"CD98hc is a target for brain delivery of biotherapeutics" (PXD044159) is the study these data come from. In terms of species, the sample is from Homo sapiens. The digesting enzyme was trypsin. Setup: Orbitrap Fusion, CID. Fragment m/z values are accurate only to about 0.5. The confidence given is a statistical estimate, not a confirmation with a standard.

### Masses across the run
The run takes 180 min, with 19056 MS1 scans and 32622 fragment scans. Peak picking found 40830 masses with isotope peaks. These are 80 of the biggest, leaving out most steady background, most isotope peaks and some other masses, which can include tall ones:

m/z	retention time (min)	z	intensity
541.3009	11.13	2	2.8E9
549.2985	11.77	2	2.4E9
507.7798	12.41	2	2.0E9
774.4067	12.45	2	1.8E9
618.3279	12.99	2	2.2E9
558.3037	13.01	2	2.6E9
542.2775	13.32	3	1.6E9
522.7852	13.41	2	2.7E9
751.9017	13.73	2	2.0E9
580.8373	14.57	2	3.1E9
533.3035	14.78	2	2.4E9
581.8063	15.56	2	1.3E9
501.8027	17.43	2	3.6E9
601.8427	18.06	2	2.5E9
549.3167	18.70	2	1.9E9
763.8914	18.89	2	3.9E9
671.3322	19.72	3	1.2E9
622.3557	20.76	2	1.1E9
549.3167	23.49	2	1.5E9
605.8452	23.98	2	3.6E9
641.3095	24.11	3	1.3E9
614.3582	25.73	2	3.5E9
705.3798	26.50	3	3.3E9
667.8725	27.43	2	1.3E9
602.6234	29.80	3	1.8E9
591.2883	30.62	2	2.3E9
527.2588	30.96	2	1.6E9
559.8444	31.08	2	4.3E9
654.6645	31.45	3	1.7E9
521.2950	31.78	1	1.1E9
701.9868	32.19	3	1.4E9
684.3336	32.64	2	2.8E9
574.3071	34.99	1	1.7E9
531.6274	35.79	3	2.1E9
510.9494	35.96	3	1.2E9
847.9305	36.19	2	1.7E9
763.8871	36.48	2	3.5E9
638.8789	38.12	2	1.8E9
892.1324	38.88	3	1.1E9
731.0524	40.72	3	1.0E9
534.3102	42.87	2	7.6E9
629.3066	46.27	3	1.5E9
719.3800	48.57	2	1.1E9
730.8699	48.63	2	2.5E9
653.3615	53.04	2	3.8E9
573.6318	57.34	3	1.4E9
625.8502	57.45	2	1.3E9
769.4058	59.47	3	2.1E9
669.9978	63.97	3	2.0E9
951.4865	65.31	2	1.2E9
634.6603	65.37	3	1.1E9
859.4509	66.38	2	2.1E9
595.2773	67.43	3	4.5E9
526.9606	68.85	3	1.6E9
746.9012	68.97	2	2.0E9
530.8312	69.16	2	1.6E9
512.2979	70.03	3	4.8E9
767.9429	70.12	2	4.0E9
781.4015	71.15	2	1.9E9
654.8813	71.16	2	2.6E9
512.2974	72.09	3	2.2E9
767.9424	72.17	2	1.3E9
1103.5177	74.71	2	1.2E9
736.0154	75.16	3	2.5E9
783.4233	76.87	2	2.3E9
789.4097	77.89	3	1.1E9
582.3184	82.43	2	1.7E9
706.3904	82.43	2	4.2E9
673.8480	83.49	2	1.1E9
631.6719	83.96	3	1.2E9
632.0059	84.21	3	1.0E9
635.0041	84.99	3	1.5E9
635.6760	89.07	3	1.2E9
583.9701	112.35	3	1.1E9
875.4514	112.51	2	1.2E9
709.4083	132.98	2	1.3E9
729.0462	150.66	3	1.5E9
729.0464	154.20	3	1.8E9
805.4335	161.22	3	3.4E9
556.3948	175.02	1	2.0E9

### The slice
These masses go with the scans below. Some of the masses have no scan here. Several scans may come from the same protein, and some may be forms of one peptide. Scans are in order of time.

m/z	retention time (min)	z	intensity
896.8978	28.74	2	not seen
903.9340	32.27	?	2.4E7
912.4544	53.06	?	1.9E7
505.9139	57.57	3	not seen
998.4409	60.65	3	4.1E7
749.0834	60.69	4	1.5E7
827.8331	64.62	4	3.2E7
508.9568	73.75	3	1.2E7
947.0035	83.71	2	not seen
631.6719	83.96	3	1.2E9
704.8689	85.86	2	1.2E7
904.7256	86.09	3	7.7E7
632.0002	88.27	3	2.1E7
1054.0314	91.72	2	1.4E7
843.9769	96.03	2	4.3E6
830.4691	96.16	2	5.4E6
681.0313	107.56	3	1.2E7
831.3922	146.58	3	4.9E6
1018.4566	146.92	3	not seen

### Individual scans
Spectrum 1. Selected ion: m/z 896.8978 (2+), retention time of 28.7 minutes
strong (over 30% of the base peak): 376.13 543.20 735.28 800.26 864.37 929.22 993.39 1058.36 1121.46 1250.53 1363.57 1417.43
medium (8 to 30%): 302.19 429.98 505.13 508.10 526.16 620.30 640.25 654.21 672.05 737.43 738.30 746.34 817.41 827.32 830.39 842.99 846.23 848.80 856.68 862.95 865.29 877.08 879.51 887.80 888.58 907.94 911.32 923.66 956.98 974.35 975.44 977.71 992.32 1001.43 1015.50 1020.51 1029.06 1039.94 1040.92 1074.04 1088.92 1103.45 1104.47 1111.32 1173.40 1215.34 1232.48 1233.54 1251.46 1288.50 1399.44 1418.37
Ion assignments: 376.13 -> y1 +K[TMT6plex]; 505.13 -> y2 +E; 620.30 -> y3 +D; 735.28 -> y4 +D; 864.37 -> y5 +E; 993.39 -> y6 +E; 1121.46 -> y7 +Q; 1250.53 -> y8 +E; 1363.57 -> y9 +I; 746.34 -> y10(2+) +Q; 429.98 -> b4; 543.20 -> b5 +I; 800.26 -> b7 +EQ; 929.22 -> b8 +E; 1058.36 -> b9 +E; 1173.40 -> b10 +D; 1288.50 -> b11 +D; 1417.43 -> b12 +E; 1103.45 -> y7-H2O; 1104.47 -> y7-NH3; 1232.48 -> y8-H2O; 526.16 -> b5-NH3; 654.21 -> b6-H2O; 911.32 -> b8-H2O; 1399.44 -> b12-H2O; 887.80 -> precursor-H2O(2+); 865.29 -> y5 13C; 1233.54 -> y8-H2O 13C; 1251.46 -> y8 13C; 1418.37 -> b12 13C
What it could be:
1) DGEQIEQEEDDEK[TMT6plex] [0.99]

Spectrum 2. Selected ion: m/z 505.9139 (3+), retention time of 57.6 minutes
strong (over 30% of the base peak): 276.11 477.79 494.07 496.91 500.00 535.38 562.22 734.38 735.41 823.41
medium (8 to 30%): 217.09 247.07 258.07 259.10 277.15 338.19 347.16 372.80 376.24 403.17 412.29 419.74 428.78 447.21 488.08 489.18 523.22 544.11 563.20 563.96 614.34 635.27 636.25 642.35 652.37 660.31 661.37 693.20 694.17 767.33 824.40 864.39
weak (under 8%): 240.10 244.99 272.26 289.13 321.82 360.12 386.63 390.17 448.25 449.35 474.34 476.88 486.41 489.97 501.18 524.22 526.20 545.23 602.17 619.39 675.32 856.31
Ion assignments: 289.13 -> y2 +NR; 390.17 -> y3 +T; 447.21 -> y4 +G; 562.22 -> y5 +D; 693.20 -> y6 +M; 347.16 -> y6(2+); 856.31 -> y7 +Y; 428.78 -> y7(2+); 523.22 -> y9(2+) +TS; 660.31 -> b4; 823.41 -> b5 +Y; 412.29 -> b5(2+); 477.79 -> b6(2+) +M; 535.38 -> b7(2+) +D; 614.34 -> b9(2+) +GT; 642.35 -> b4-H2O; 403.17 -> b5-H2O(2+); 526.20 -> b7-H2O(2+); 500.00 -> precursor-H2O(3+); 448.25 -> y4 13C; 563.20 -> y5 13C; 661.37 -> b4 13C; 694.17 -> y6 13C; 824.40 -> b5 13C
What it could be:
1) [TMT6plex]-IETSYMDGTNR [0.99]

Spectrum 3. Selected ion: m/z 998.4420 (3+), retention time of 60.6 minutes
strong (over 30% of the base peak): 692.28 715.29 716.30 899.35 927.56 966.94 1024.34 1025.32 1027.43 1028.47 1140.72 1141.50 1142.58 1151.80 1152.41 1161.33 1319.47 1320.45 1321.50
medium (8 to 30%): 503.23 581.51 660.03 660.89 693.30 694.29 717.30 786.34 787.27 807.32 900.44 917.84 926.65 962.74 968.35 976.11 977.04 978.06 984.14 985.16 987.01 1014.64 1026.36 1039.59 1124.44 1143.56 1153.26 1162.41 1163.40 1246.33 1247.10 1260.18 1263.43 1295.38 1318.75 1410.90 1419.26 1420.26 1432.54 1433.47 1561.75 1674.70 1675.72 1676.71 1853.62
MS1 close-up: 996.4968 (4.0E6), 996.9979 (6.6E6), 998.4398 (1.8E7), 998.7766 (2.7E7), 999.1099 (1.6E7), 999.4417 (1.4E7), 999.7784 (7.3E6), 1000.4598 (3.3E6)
Ion assignments: 692.28 -> y6; 807.32 -> y7 +D; 1024.34 -> y9 +GC[Carbamidomethyl]; 1161.33 -> y10 +H; 1319.47 -> y12 +GT; 660.03 -> y12(2+); 1432.54 -> y13 +I; 926.65 -> y16(2+) +PC[Carbamidomethyl]Y; 984.14 -> y17(2+) +N; 1246.33 -> y22(2+); 503.23 -> b3 +[TMT6plex]-EGS; 715.29 -> b5 +PD; 786.34 -> b6 +A; 899.35 -> b7 +L; 1027.43 -> b8 +Q; 1141.50 -> b9 +N; 1561.75 -> b12 +PC[Carbamidomethyl]Y; 1674.70 -> b13 +I; 1151.80 -> b19(2+); 917.84 -> y16-H2O(2+); 1124.44 -> b9-NH3; 693.30 -> y6 13C; 716.30 -> b5 13C; 787.27 -> b6 13C; 900.44 -> b7 13C; 1028.47 -> b8 13C; 1142.58 -> b9 13C; 1675.72 -> b13 13C
What it could be:
1) [TMT6plex]-EGSPDALQNPC[Carbamidomethyl]YIGTHGC[Carbamidomethyl]DTNAAC[Carbamidomethyl]R [0.99]

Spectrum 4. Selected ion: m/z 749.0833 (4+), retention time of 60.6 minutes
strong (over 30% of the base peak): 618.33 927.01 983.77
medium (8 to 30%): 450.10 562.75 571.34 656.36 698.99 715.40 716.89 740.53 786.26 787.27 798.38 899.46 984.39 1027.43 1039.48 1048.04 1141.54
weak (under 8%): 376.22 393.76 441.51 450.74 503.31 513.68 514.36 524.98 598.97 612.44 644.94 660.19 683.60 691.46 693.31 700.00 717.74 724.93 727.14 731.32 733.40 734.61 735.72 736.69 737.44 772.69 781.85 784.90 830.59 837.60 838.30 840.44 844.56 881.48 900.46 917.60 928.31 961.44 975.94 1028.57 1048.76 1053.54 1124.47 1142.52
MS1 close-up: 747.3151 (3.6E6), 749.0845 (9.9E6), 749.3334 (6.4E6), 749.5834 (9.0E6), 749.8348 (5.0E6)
The same neutral mass as scan 3, in a different charge state and at about the same time. Recurring here: that scan's b3, b5, b6, b7, b8, b9, y16(2+) and y17(2+).
Ion assignments: 716.89 -> y13(2+); 798.38 -> y14(2+) +Y; 927.01 -> y16(2+) +PC[Carbamidomethyl]; 618.33 -> y16(3+); 983.77 -> y17(2+) +N; 656.36 -> y17(3+); 1048.04 -> y18(2+) +Q; 698.99 -> y18(3+); 503.31 -> b3 +[TMT6plex]-EGS; 715.40 -> b5 +PD; 786.26 -> b6 +A; 899.46 -> b7 +L; 1027.43 -> b8 +Q; 1141.54 -> b9 +N; 571.34 -> b9(2+); 881.48 -> b7-H2O; 787.27 -> b6 13C; 900.46 -> b7 13C; 1028.57 -> b8 13C; 1142.52 -> b9 13C
What it could be:
1) [TMT6plex]-EGSPDALQNPC[Carbamidomethyl]YIGTHGC[Carbamidomethyl]DTNAAC[Carbamidomethyl]R [0.90]

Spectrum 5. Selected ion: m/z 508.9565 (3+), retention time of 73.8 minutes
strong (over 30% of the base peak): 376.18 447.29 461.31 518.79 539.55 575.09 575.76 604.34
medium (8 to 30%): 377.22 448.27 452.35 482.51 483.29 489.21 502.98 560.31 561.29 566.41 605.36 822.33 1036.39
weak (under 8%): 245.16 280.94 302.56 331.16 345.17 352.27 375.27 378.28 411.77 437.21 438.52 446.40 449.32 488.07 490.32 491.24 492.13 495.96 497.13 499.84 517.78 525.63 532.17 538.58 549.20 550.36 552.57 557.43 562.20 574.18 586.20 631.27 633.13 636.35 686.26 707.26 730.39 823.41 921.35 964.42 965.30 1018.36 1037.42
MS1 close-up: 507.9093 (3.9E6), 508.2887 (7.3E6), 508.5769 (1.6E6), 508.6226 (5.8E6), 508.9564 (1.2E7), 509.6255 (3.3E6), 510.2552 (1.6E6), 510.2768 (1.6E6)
Ion assignments: 376.18 -> y1 +K[TMT6plex]; 604.34 -> y3 +DI; 549.20 -> b5; 636.35 -> b6 +S; 707.26 -> b7 +A; 822.33 -> b8 +D; 411.77 -> b8(2+); 921.35 -> b9 +V; 461.31 -> b9(2+); 1036.39 -> b10 +D; 518.79 -> b10(2+); 575.09 -> b11(2+) +I; 532.17 -> b5-NH3; 452.35 -> b9-H2O(2+); 1018.36 -> b10-H2O; 566.41 -> b11-H2O(2+); 489.21 -> y2 or y7(2+); 502.98 -> precursor-H2O(3+); 377.22 -> y1 13C; 550.36 -> b5 13C; 605.36 -> y3 13C; 823.41 -> b8 13C; 1037.42 -> b10 13C
What it could be:
1) GHQLLSADVDIK[TMT6plex] [0.99]

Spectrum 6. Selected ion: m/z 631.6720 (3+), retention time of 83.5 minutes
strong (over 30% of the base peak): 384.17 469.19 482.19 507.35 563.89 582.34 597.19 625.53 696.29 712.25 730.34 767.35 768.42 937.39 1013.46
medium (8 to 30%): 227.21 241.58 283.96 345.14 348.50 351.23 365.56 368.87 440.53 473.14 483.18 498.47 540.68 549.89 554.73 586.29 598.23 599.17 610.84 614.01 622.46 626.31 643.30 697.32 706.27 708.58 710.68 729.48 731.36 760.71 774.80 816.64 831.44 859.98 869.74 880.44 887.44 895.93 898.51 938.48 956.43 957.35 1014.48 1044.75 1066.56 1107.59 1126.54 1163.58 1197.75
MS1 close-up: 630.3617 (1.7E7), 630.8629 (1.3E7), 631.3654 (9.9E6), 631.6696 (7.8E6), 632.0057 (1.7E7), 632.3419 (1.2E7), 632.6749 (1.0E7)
Ion assignments: 345.14 -> y3 +LGR; 482.19 -> y4 +H; 241.58 -> y4(2+); 597.19 -> y5 +D; 696.29 -> y6 +V; 767.35 -> y7 +A; 384.17 -> y7(2+); 880.44 -> y8 +I; 440.53 -> y8(2+); 937.39 -> y9 +G; 469.19 -> y9(2+); 1066.56 -> y10 +E; 1163.58 -> y11 +P; 582.34 -> y11(2+); 710.68 -> y14(2+) +LGS; 473.14 -> b2 +[TMT6plex]-QD; 586.29 -> b3 +L; 643.30 -> b4 +G; 730.34 -> b5 +S; 956.43 -> b7 +PE; 1013.46 -> b8 +G; 507.35 -> b8(2+); 1126.54 -> b9 +I; 563.89 -> b9(2+); 599.17 -> b10(2+) +A; 706.27 -> b12(2+) +VD; 774.80 -> b13(2+) +H; 831.44 -> b14(2+) +L; 859.98 -> b15(2+) +G; 554.73 -> b9-H2O(2+); 483.18 -> y4 13C; 598.23 -> y5 13C; 697.32 -> y6 13C; 731.36 -> b5 13C; 938.48 -> y9 13C; 957.35 -> b7 13C; 1014.48 -> b8 13C
What it could be:
1) [TMT6plex]-QDLGSPEGIAVDHLGR [0.99]

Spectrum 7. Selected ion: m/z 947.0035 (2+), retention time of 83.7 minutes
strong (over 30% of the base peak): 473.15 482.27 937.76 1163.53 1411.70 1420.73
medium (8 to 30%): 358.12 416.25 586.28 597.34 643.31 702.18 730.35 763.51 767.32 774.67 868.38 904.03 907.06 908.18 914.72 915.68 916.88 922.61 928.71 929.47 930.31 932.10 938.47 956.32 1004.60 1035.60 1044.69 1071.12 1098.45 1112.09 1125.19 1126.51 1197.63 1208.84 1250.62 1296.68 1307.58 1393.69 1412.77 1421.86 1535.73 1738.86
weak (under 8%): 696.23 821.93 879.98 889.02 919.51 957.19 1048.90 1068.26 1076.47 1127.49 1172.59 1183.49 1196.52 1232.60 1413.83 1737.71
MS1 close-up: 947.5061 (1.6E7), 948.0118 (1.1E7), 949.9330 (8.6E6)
The same neutral mass as scan 6, at another charge and at about the same time. Shared peaks include that scan's b5, b7, b9, y4, y5, y6, y7 and y11.
Ion assignments: 482.27 -> y4; 597.34 -> y5 +D; 696.23 -> y6 +V; 767.32 -> y7 +A; 1163.53 -> y11; 1250.62 -> y12 +S; 1307.58 -> y13 +G; 1420.73 -> y14 +L; 1535.73 -> y15 +D; 358.12 -> b1 +[TMT6plex]-Q; 473.15 -> b2 +D; 586.28 -> b3 +L; 643.31 -> b4 +G; 730.35 -> b5 +S; 956.32 -> b7 +PE; 1126.51 -> b9 +GI; 1197.63 -> b10 +A; 1296.68 -> b11 +V; 1411.70 -> b12 +D; 919.51 -> y9-H2O; 1232.60 -> y12-H2O; 1393.69 -> b12-H2O; 937.76 -> precursor-H2O(2+); 957.19 -> b7 13C; 1127.49 -> b9 13C; 1412.77 -> b12 13C; 1421.86 -> y14 13C
What it could be:
1) [TMT6plex]-QDLGSPEGIAVDHLGR [0.99]

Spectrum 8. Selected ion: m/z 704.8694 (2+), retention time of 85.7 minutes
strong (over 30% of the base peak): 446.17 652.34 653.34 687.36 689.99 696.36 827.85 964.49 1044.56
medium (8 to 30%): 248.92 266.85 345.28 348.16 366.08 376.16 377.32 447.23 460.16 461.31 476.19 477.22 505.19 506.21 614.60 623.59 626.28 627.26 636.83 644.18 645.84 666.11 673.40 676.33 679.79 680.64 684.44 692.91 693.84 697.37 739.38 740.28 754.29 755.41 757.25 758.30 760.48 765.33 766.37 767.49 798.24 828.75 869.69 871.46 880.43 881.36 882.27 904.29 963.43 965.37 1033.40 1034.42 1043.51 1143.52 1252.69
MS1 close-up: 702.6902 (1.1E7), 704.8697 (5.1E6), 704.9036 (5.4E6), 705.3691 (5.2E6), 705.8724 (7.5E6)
Ion assignments: 376.16 -> y1 +K[TMT6plex]; 505.19 -> y2 +E; 652.34 -> y3 +F; 765.33 -> y4 +L; 880.43 -> y5 +D; 1043.51 -> y6 +Y; 366.08 -> b3 +EHV; 644.18 -> b5 +YD; 757.25 -> b6 +L; 904.29 -> b7 +F; 1033.40 -> b8 +E; 248.92 -> b2-H2O; 348.16 -> b3-H2O
What it could be:
1) EHVYDLFEK[TMT6plex] [0.99]

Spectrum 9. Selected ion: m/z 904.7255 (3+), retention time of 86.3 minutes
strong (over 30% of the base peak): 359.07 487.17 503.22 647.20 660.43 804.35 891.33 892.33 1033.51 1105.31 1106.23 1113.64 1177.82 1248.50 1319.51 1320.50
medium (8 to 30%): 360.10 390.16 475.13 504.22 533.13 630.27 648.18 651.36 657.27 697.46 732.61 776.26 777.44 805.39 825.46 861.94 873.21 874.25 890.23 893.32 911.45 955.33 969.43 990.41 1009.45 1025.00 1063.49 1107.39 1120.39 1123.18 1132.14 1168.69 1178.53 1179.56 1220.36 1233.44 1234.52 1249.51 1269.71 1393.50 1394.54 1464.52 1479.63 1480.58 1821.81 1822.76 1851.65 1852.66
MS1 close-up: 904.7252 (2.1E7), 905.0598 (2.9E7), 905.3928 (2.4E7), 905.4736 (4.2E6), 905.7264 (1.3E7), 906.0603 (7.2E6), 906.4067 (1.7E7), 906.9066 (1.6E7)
Ion assignments: 359.07 -> y3 +PSR; 487.17 -> y4 +Q; 647.20 -> y5 +C[Carbamidomethyl]; 776.26 -> y6 +E; 990.41 -> y8 +VD; 1233.44 -> y10 +QD; 1393.50 -> y11 +C[Carbamidomethyl]; 697.46 -> y11(2+); 1464.52 -> y12 +A; 732.61 -> y12(2+); 825.46 -> y14(2+) +GQ; 955.33 -> y17(2+) +SGD; 390.16 -> b1 +[TMT6plex]-C[Carbamidomethyl]; 503.22 -> b2 +L; 657.27 -> b4 +PG; 1063.49 -> b8; 1120.39 -> b9 +G; 1248.50 -> b10 +Q; 1319.51 -> b11 +A; 660.43 -> b11(2+); 1479.63 -> b12 +C[Carbamidomethyl]; 861.94 -> b14(2+) +QD; 1821.81 -> b15 +V; 1033.51 -> b17(2+) +DE; 1113.64 -> b18(2+) +C[Carbamidomethyl]; 1177.82 -> b19(2+) +Q; 1269.71 -> b21(2+) +PS; 630.27 -> y5-NH3; 651.36 -> b11-H2O(2+); 1168.69 -> b19-H2O(2+); 475.13 -> a2 or b7(2+); 804.35 -> b5 or b13(2+); 891.33 -> b6 or y7; 911.45 -> y16(2+) or b15(2+); 1105.31 -> y9 or y20(2+); 360.10 -> y3 13C; 504.22 -> b2 13C; 648.18 -> y5 13C; 777.44 -> y6 13C; 1234.52 -> y10 13C; 1249.51 -> b10 13C; 1320.50 -> b11 13C; 1394.54 -> y11 13C; 1480.58 -> b12 13C; 1822.76 -> b15 13C
What it could be:
1) [TMT6plex]-C[Carbamidomethyl]LPGFSGDGQAC[Carbamidomethyl]QDVDEC[Carbamidomethyl]QPSR [0.99]

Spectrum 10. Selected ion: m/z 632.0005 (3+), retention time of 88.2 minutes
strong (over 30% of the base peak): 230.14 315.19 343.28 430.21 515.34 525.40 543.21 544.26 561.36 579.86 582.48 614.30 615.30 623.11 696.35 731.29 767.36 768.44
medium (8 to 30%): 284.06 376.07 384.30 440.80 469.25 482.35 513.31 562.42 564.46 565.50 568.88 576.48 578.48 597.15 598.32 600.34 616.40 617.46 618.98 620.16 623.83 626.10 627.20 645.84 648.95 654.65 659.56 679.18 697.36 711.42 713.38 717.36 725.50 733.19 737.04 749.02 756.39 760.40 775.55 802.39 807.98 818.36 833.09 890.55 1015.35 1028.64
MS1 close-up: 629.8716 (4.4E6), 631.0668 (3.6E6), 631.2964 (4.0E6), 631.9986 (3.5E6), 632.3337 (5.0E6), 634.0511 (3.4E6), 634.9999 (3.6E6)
Against scan 6, this peptide measures about 0.99 Da heavier. Recurring here: scan 6's y4, y5, y6, y7, y7(2+), y8(2+), y9(2+) and y11(2+).
Ion assignments: 482.35 -> y4; 597.15 -> y5 +D; 696.35 -> y6 +V; 767.36 -> y7 +A; 384.30 -> y7(2+); 440.80 -> y8(2+) +I; 469.25 -> y9(2+) +G; 582.48 -> y11(2+) +PE; 654.65 -> y13(2+) +GS; 731.29 -> b5; 564.46 -> b9(2+); 775.55 -> b13(2+); 713.38 -> b5-H2O; 697.36 -> y6 13C
What it could be:
1) [TMT6plex]-Q[Deamidated]DLGSPEGIAVDHLGR [0.95]

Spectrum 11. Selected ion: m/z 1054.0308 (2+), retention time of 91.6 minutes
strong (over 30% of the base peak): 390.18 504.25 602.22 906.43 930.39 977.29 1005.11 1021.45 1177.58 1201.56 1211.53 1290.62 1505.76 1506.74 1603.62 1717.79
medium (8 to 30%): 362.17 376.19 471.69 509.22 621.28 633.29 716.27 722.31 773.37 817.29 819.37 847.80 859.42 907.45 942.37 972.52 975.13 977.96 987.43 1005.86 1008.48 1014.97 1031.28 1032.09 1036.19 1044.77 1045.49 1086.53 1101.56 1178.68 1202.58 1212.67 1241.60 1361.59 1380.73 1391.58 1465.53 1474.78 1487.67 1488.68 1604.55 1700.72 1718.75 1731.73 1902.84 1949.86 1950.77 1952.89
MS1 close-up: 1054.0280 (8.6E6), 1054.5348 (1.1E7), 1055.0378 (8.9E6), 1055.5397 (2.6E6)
Ion assignments: 376.19 -> y1 +K[TMT6plex]; 504.25 -> y2 +Q; 633.29 -> y3 +E; 906.43 -> y5 +C[Carbamidomethyl]I; 1021.45 -> y6 +D; 1177.58 -> y8 +GV; 1290.62 -> y9 +L; 1391.58 -> y10 +T; 1505.76 -> y11 +N; 1717.79 -> y13 +PD; 859.42 -> y13(2+); 390.18 -> b1 +[TMT6plex]-C[Carbamidomethyl]; 602.22 -> b3 +PD; 716.27 -> b4 +N; 817.29 -> b5 +T; 930.39 -> b6 +L; 987.43 -> b7 +G; 1086.53 -> b8 +V; 1201.56 -> b9 +D; 1361.59 -> b10 +C[Carbamidomethyl]; 1603.62 -> b12 +IE; 1731.73 -> b13 +Q; 1487.67 -> y11-H2O; 1488.68 -> y11-NH3; 1700.72 -> y13-NH3; 362.17 -> a1; 1044.77 -> precursor-H2O(2+); 907.45 -> y5 13C; 1178.68 -> y8 13C; 1202.58 -> b9 13C; 1506.74 -> y11 13C; 1604.55 -> b12 13C; 1718.75 -> y13 13C
What it could be:
1) [TMT6plex]-C[Carbamidomethyl]PDNTLGVDC[Carbamidomethyl]IEQK[TMT6plex] [0.99]

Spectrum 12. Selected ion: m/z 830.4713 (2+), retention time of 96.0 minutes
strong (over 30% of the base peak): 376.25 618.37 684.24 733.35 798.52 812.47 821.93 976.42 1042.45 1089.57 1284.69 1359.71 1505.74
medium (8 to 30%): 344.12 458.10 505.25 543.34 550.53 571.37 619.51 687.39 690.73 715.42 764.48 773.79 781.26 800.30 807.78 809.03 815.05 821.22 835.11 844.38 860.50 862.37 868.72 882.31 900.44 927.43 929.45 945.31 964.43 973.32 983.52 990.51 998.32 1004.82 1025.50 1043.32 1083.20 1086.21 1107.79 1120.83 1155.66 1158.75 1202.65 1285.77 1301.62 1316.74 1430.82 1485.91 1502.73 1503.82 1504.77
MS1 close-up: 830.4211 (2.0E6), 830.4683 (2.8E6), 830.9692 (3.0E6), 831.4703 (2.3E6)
Ion assignments: 376.25 -> y1 +K[TMT6plex]; 505.25 -> y2 +E; 618.37 -> y3 +L; 733.35 -> y4 +D; 862.37 -> y5 +E; 976.42 -> y6 +N; 1089.57 -> y7 +L; 1202.65 -> y8 +L; 1316.74 -> y9 +N; 344.12 -> b1 +[TMT6plex]-N; 458.10 -> b2 +N; 571.37 -> b3 +L; 684.24 -> b4 +L; 798.52 -> b5 +N; 927.43 -> b6 +E; 1042.45 -> b7 +D; 1155.66 -> b8 +L; 1284.69 -> b9 +E; 715.42 -> y4-H2O; 844.38 -> y5-H2O; 1025.50 -> b7-NH3; 543.34 -> a3; 619.51 -> y3 13C; 1043.32 -> b7 13C; 1285.77 -> b9 13C
What it could be:
1) [TMT6plex]-NNLLNEDLEK[TMT6plex] [0.99]

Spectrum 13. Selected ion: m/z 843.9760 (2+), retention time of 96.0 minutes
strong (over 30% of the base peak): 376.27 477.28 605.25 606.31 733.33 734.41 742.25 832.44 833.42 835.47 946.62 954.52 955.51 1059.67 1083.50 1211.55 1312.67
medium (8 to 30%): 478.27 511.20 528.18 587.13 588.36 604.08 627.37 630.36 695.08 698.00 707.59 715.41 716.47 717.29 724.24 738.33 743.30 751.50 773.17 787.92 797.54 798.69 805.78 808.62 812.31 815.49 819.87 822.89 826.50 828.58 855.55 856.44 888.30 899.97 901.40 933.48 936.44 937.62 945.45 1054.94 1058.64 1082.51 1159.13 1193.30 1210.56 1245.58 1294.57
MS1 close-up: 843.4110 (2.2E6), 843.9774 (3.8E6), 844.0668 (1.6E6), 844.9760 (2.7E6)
Ion assignments: 376.27 -> y1 +K[TMT6plex]; 477.28 -> y2 +T; 605.25 -> y3 +Q; 733.33 -> y4 +Q; 832.44 -> y5 +V; 945.45 -> y6 +L; 1058.64 -> y7 +L; 742.25 -> b7; 954.52 -> b9 +LV; 1082.51 -> b10 +Q; 1210.56 -> b11 +Q; 724.24 -> b7-H2O; 936.44 -> b9-H2O; 1294.57 -> b12-NH3; 478.27 -> y2 13C; 734.41 -> y4 13C; 833.42 -> y5 13C
What it could be:
1) VLDDGELLVQQTK[TMT6plex] [0.99]

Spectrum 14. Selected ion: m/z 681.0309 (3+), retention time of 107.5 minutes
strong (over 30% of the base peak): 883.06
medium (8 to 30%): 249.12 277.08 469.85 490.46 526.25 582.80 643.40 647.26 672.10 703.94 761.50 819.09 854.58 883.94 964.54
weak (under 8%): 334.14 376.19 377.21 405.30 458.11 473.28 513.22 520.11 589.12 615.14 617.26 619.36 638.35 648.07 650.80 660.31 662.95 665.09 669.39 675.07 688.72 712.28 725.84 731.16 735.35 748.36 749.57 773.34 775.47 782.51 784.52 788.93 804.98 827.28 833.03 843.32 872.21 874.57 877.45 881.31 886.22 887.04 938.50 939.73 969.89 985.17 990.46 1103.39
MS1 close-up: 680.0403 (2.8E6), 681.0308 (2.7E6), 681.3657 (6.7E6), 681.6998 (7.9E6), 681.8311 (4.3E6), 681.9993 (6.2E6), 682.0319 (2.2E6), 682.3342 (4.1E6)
Ion assignments: 376.19 -> y1 +K[TMT6plex]; 513.22 -> y2 +H; 938.50 -> y6; 526.25 -> y7(2+) +L; 582.80 -> y8(2+) +L; 647.26 -> y9(2+) +E; 703.94 -> y10(2+) +I; 761.50 -> y11(2+) +D; 819.09 -> y12(2+) +D; 854.58 -> y13(2+) +A; 883.06 -> y14(2+) +G; 964.54 -> y15(2+) +Y; 643.40 -> y15(3+); 277.08 -> b2 +IY; 334.14 -> b3 +G; 405.30 -> b4 +A; 748.36 -> b7 +DDI; 877.45 -> b8 +E; 990.46 -> b9 +L; 617.26 -> b6-H2O; 249.12 -> a2; 469.85 -> y6(2+) or y10(3+)
What it could be:
1) IYGADDIELLPEAQHK[TMT6plex] [0.99]

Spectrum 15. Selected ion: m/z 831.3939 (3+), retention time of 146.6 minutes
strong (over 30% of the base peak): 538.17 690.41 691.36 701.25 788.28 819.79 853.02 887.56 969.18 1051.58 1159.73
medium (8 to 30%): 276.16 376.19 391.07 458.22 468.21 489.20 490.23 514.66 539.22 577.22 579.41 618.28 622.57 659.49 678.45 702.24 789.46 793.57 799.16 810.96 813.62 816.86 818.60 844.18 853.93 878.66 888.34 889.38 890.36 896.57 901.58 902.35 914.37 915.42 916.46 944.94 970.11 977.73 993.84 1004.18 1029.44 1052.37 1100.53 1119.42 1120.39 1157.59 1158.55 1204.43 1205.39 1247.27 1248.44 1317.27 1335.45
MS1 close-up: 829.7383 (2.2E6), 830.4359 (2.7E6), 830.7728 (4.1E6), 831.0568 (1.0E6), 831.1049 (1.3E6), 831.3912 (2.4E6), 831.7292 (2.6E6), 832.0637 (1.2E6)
Ion assignments: 276.16 -> y2 +TR; 391.07 -> y3 +D; 538.17 -> y4 +F; 701.25 -> y5 +Y; 788.28 -> y6 +S; 889.38 -> y7 +T; 1119.42 -> y9 +DD; 1248.44 -> y10 +E; 1335.45 -> y11 +S; 902.35 -> y15(2+); 577.22 -> b3 +[TMT6plex]-AEF; 690.41 -> b4 +I; 915.42 -> b6 +PQ; 1157.59 -> b8 +LE; 853.02 -> b13(2+); 896.57 -> b14(2+) +S; 1051.58 -> b16(2+) +YF; 1159.73 -> b18(2+) +DT; 678.45 -> b10-H2O(2+); 887.56 -> b14-H2O(2+); 969.18 -> b15-H2O(2+); 539.22 -> y4 13C; 691.36 -> b4 13C; 702.24 -> y5 13C; 916.46 -> b6 13C; 1120.39 -> y9 13C
What it could be:
1) [TMT6plex]-AEFIPQLESEDDTSYFDTR [0.99]

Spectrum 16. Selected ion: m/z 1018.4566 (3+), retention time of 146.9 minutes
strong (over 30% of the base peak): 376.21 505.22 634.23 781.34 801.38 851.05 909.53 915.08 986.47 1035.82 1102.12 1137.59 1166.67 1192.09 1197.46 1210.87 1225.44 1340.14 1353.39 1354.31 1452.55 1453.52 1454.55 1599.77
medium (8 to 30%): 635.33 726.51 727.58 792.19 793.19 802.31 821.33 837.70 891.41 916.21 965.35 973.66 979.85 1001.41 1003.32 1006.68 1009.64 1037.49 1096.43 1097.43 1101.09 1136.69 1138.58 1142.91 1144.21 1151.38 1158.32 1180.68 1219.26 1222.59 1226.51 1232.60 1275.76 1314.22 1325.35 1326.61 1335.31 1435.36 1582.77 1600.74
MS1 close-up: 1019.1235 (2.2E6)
Ion assignments: 376.21 -> y1 +K[TMT6plex]; 505.22 -> y2 +E; 634.23 -> y3 +E; 781.34 -> y4 +F; 909.53 -> y5 +Q; 1037.49 -> y6 +Q; 1197.46 -> y7 +C[Carbamidomethyl]; 1454.55 -> y9 +EQ; 801.38 -> y10(2+) +F; 851.05 -> y11(2+) +V; 915.08 -> y12(2+) +Q; 979.85 -> y13(2+) +E; 1102.12 -> y15(2+) +NM; 1166.67 -> y16(2+) +E; 965.35 -> b8; 1096.43 -> b9 +M; 1225.44 -> b10 +E; 1353.39 -> b11 +Q; 1452.55 -> b12 +V; 1210.87 -> b19(2+); 891.41 -> y5-H2O; 1226.51 -> b10 13C; 1354.31 -> b11 13C; 1453.52 -> b12 13C
What it could be:
1) TTPQYMENMEQVFEQC[Carbamidomethyl]QQFEEK[TMT6plex] [0.99]

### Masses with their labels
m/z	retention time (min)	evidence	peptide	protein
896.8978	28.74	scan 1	DGEQIEQEEDDEK[TMT6plex]	NCAM1
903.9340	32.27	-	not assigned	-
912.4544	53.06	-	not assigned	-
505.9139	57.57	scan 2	[TMT6plex]-IETSYMDGTNR	NID1
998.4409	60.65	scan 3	[TMT6plex]-EGSPDALQNPC[Carbamidomethyl]YIGTHGC[Carbamidomethyl]DTNAAC[Carbamidomethyl]R	NID1
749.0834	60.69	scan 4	[TMT6plex]-EGSPDALQNPC[Carbamidomethyl]YIGTHGC[Carbamidomethyl]DTNAAC[Carbamidomethyl]R	NID1
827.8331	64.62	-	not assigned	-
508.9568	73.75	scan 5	GHQLLSADVDIK[TMT6plex]	NSF
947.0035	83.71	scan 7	[TMT6plex]-QDLGSPEGIAVDHLGR	NID1
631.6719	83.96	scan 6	[TMT6plex]-QDLGSPEGIAVDHLGR	NID1
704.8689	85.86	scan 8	EHVYDLFEK[TMT6plex]	SART3
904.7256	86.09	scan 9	[TMT6plex]-C[Carbamidomethyl]LPGFSGDGQAC[Carbamidomethyl]QDVDEC[Carbamidomethyl]QPSR	NID1
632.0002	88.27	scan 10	[TMT6plex]-Q[Deamidated]DLGSPEGIAVDHLGR	NID1
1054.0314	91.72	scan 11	[TMT6plex]-C[Carbamidomethyl]PDNTLGVDC[Carbamidomethyl]IEQK[TMT6plex]	NID1
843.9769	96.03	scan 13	VLDDGELLVQQTK[TMT6plex]	NSF
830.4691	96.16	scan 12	[TMT6plex]-NNLLNEDLEK[TMT6plex]	PACSIN1
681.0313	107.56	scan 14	IYGADDIELLPEAQHK[TMT6plex]	MTHFD1
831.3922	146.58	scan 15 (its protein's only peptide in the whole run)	[TMT6plex]-AEFIPQLESEDDTSYFDTR	MAST4 (or a close relative) (rests on one peptide)
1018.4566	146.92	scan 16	TTPQYMENMEQVFEQC[Carbamidomethyl]QQFEEK[TMT6plex]	PACSIN1

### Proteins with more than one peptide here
- Scans 2, 3, 4, 6, 7, 9, 10 and 11: 5 peptides of Nidogen-1 (NID1, P14543). These scans cover residues 662-686, 789-810, 1018-1033, 1090-1100 and 1234-1247 of its 1247 residues.
- Scans 5 and 13: 2 peptides of Vesicle-fusing ATPase (NSF, P46459). These scans cover residues 416-427 and 517-529 of its 744 residues.
- Scans 12 and 16: 2 peptides of Protein kinase C and casein kinase substrate in neurons protein 1 (PACSIN1, Q9BY11). These scans cover residues 103-112 and 219-240 of its 444 residues.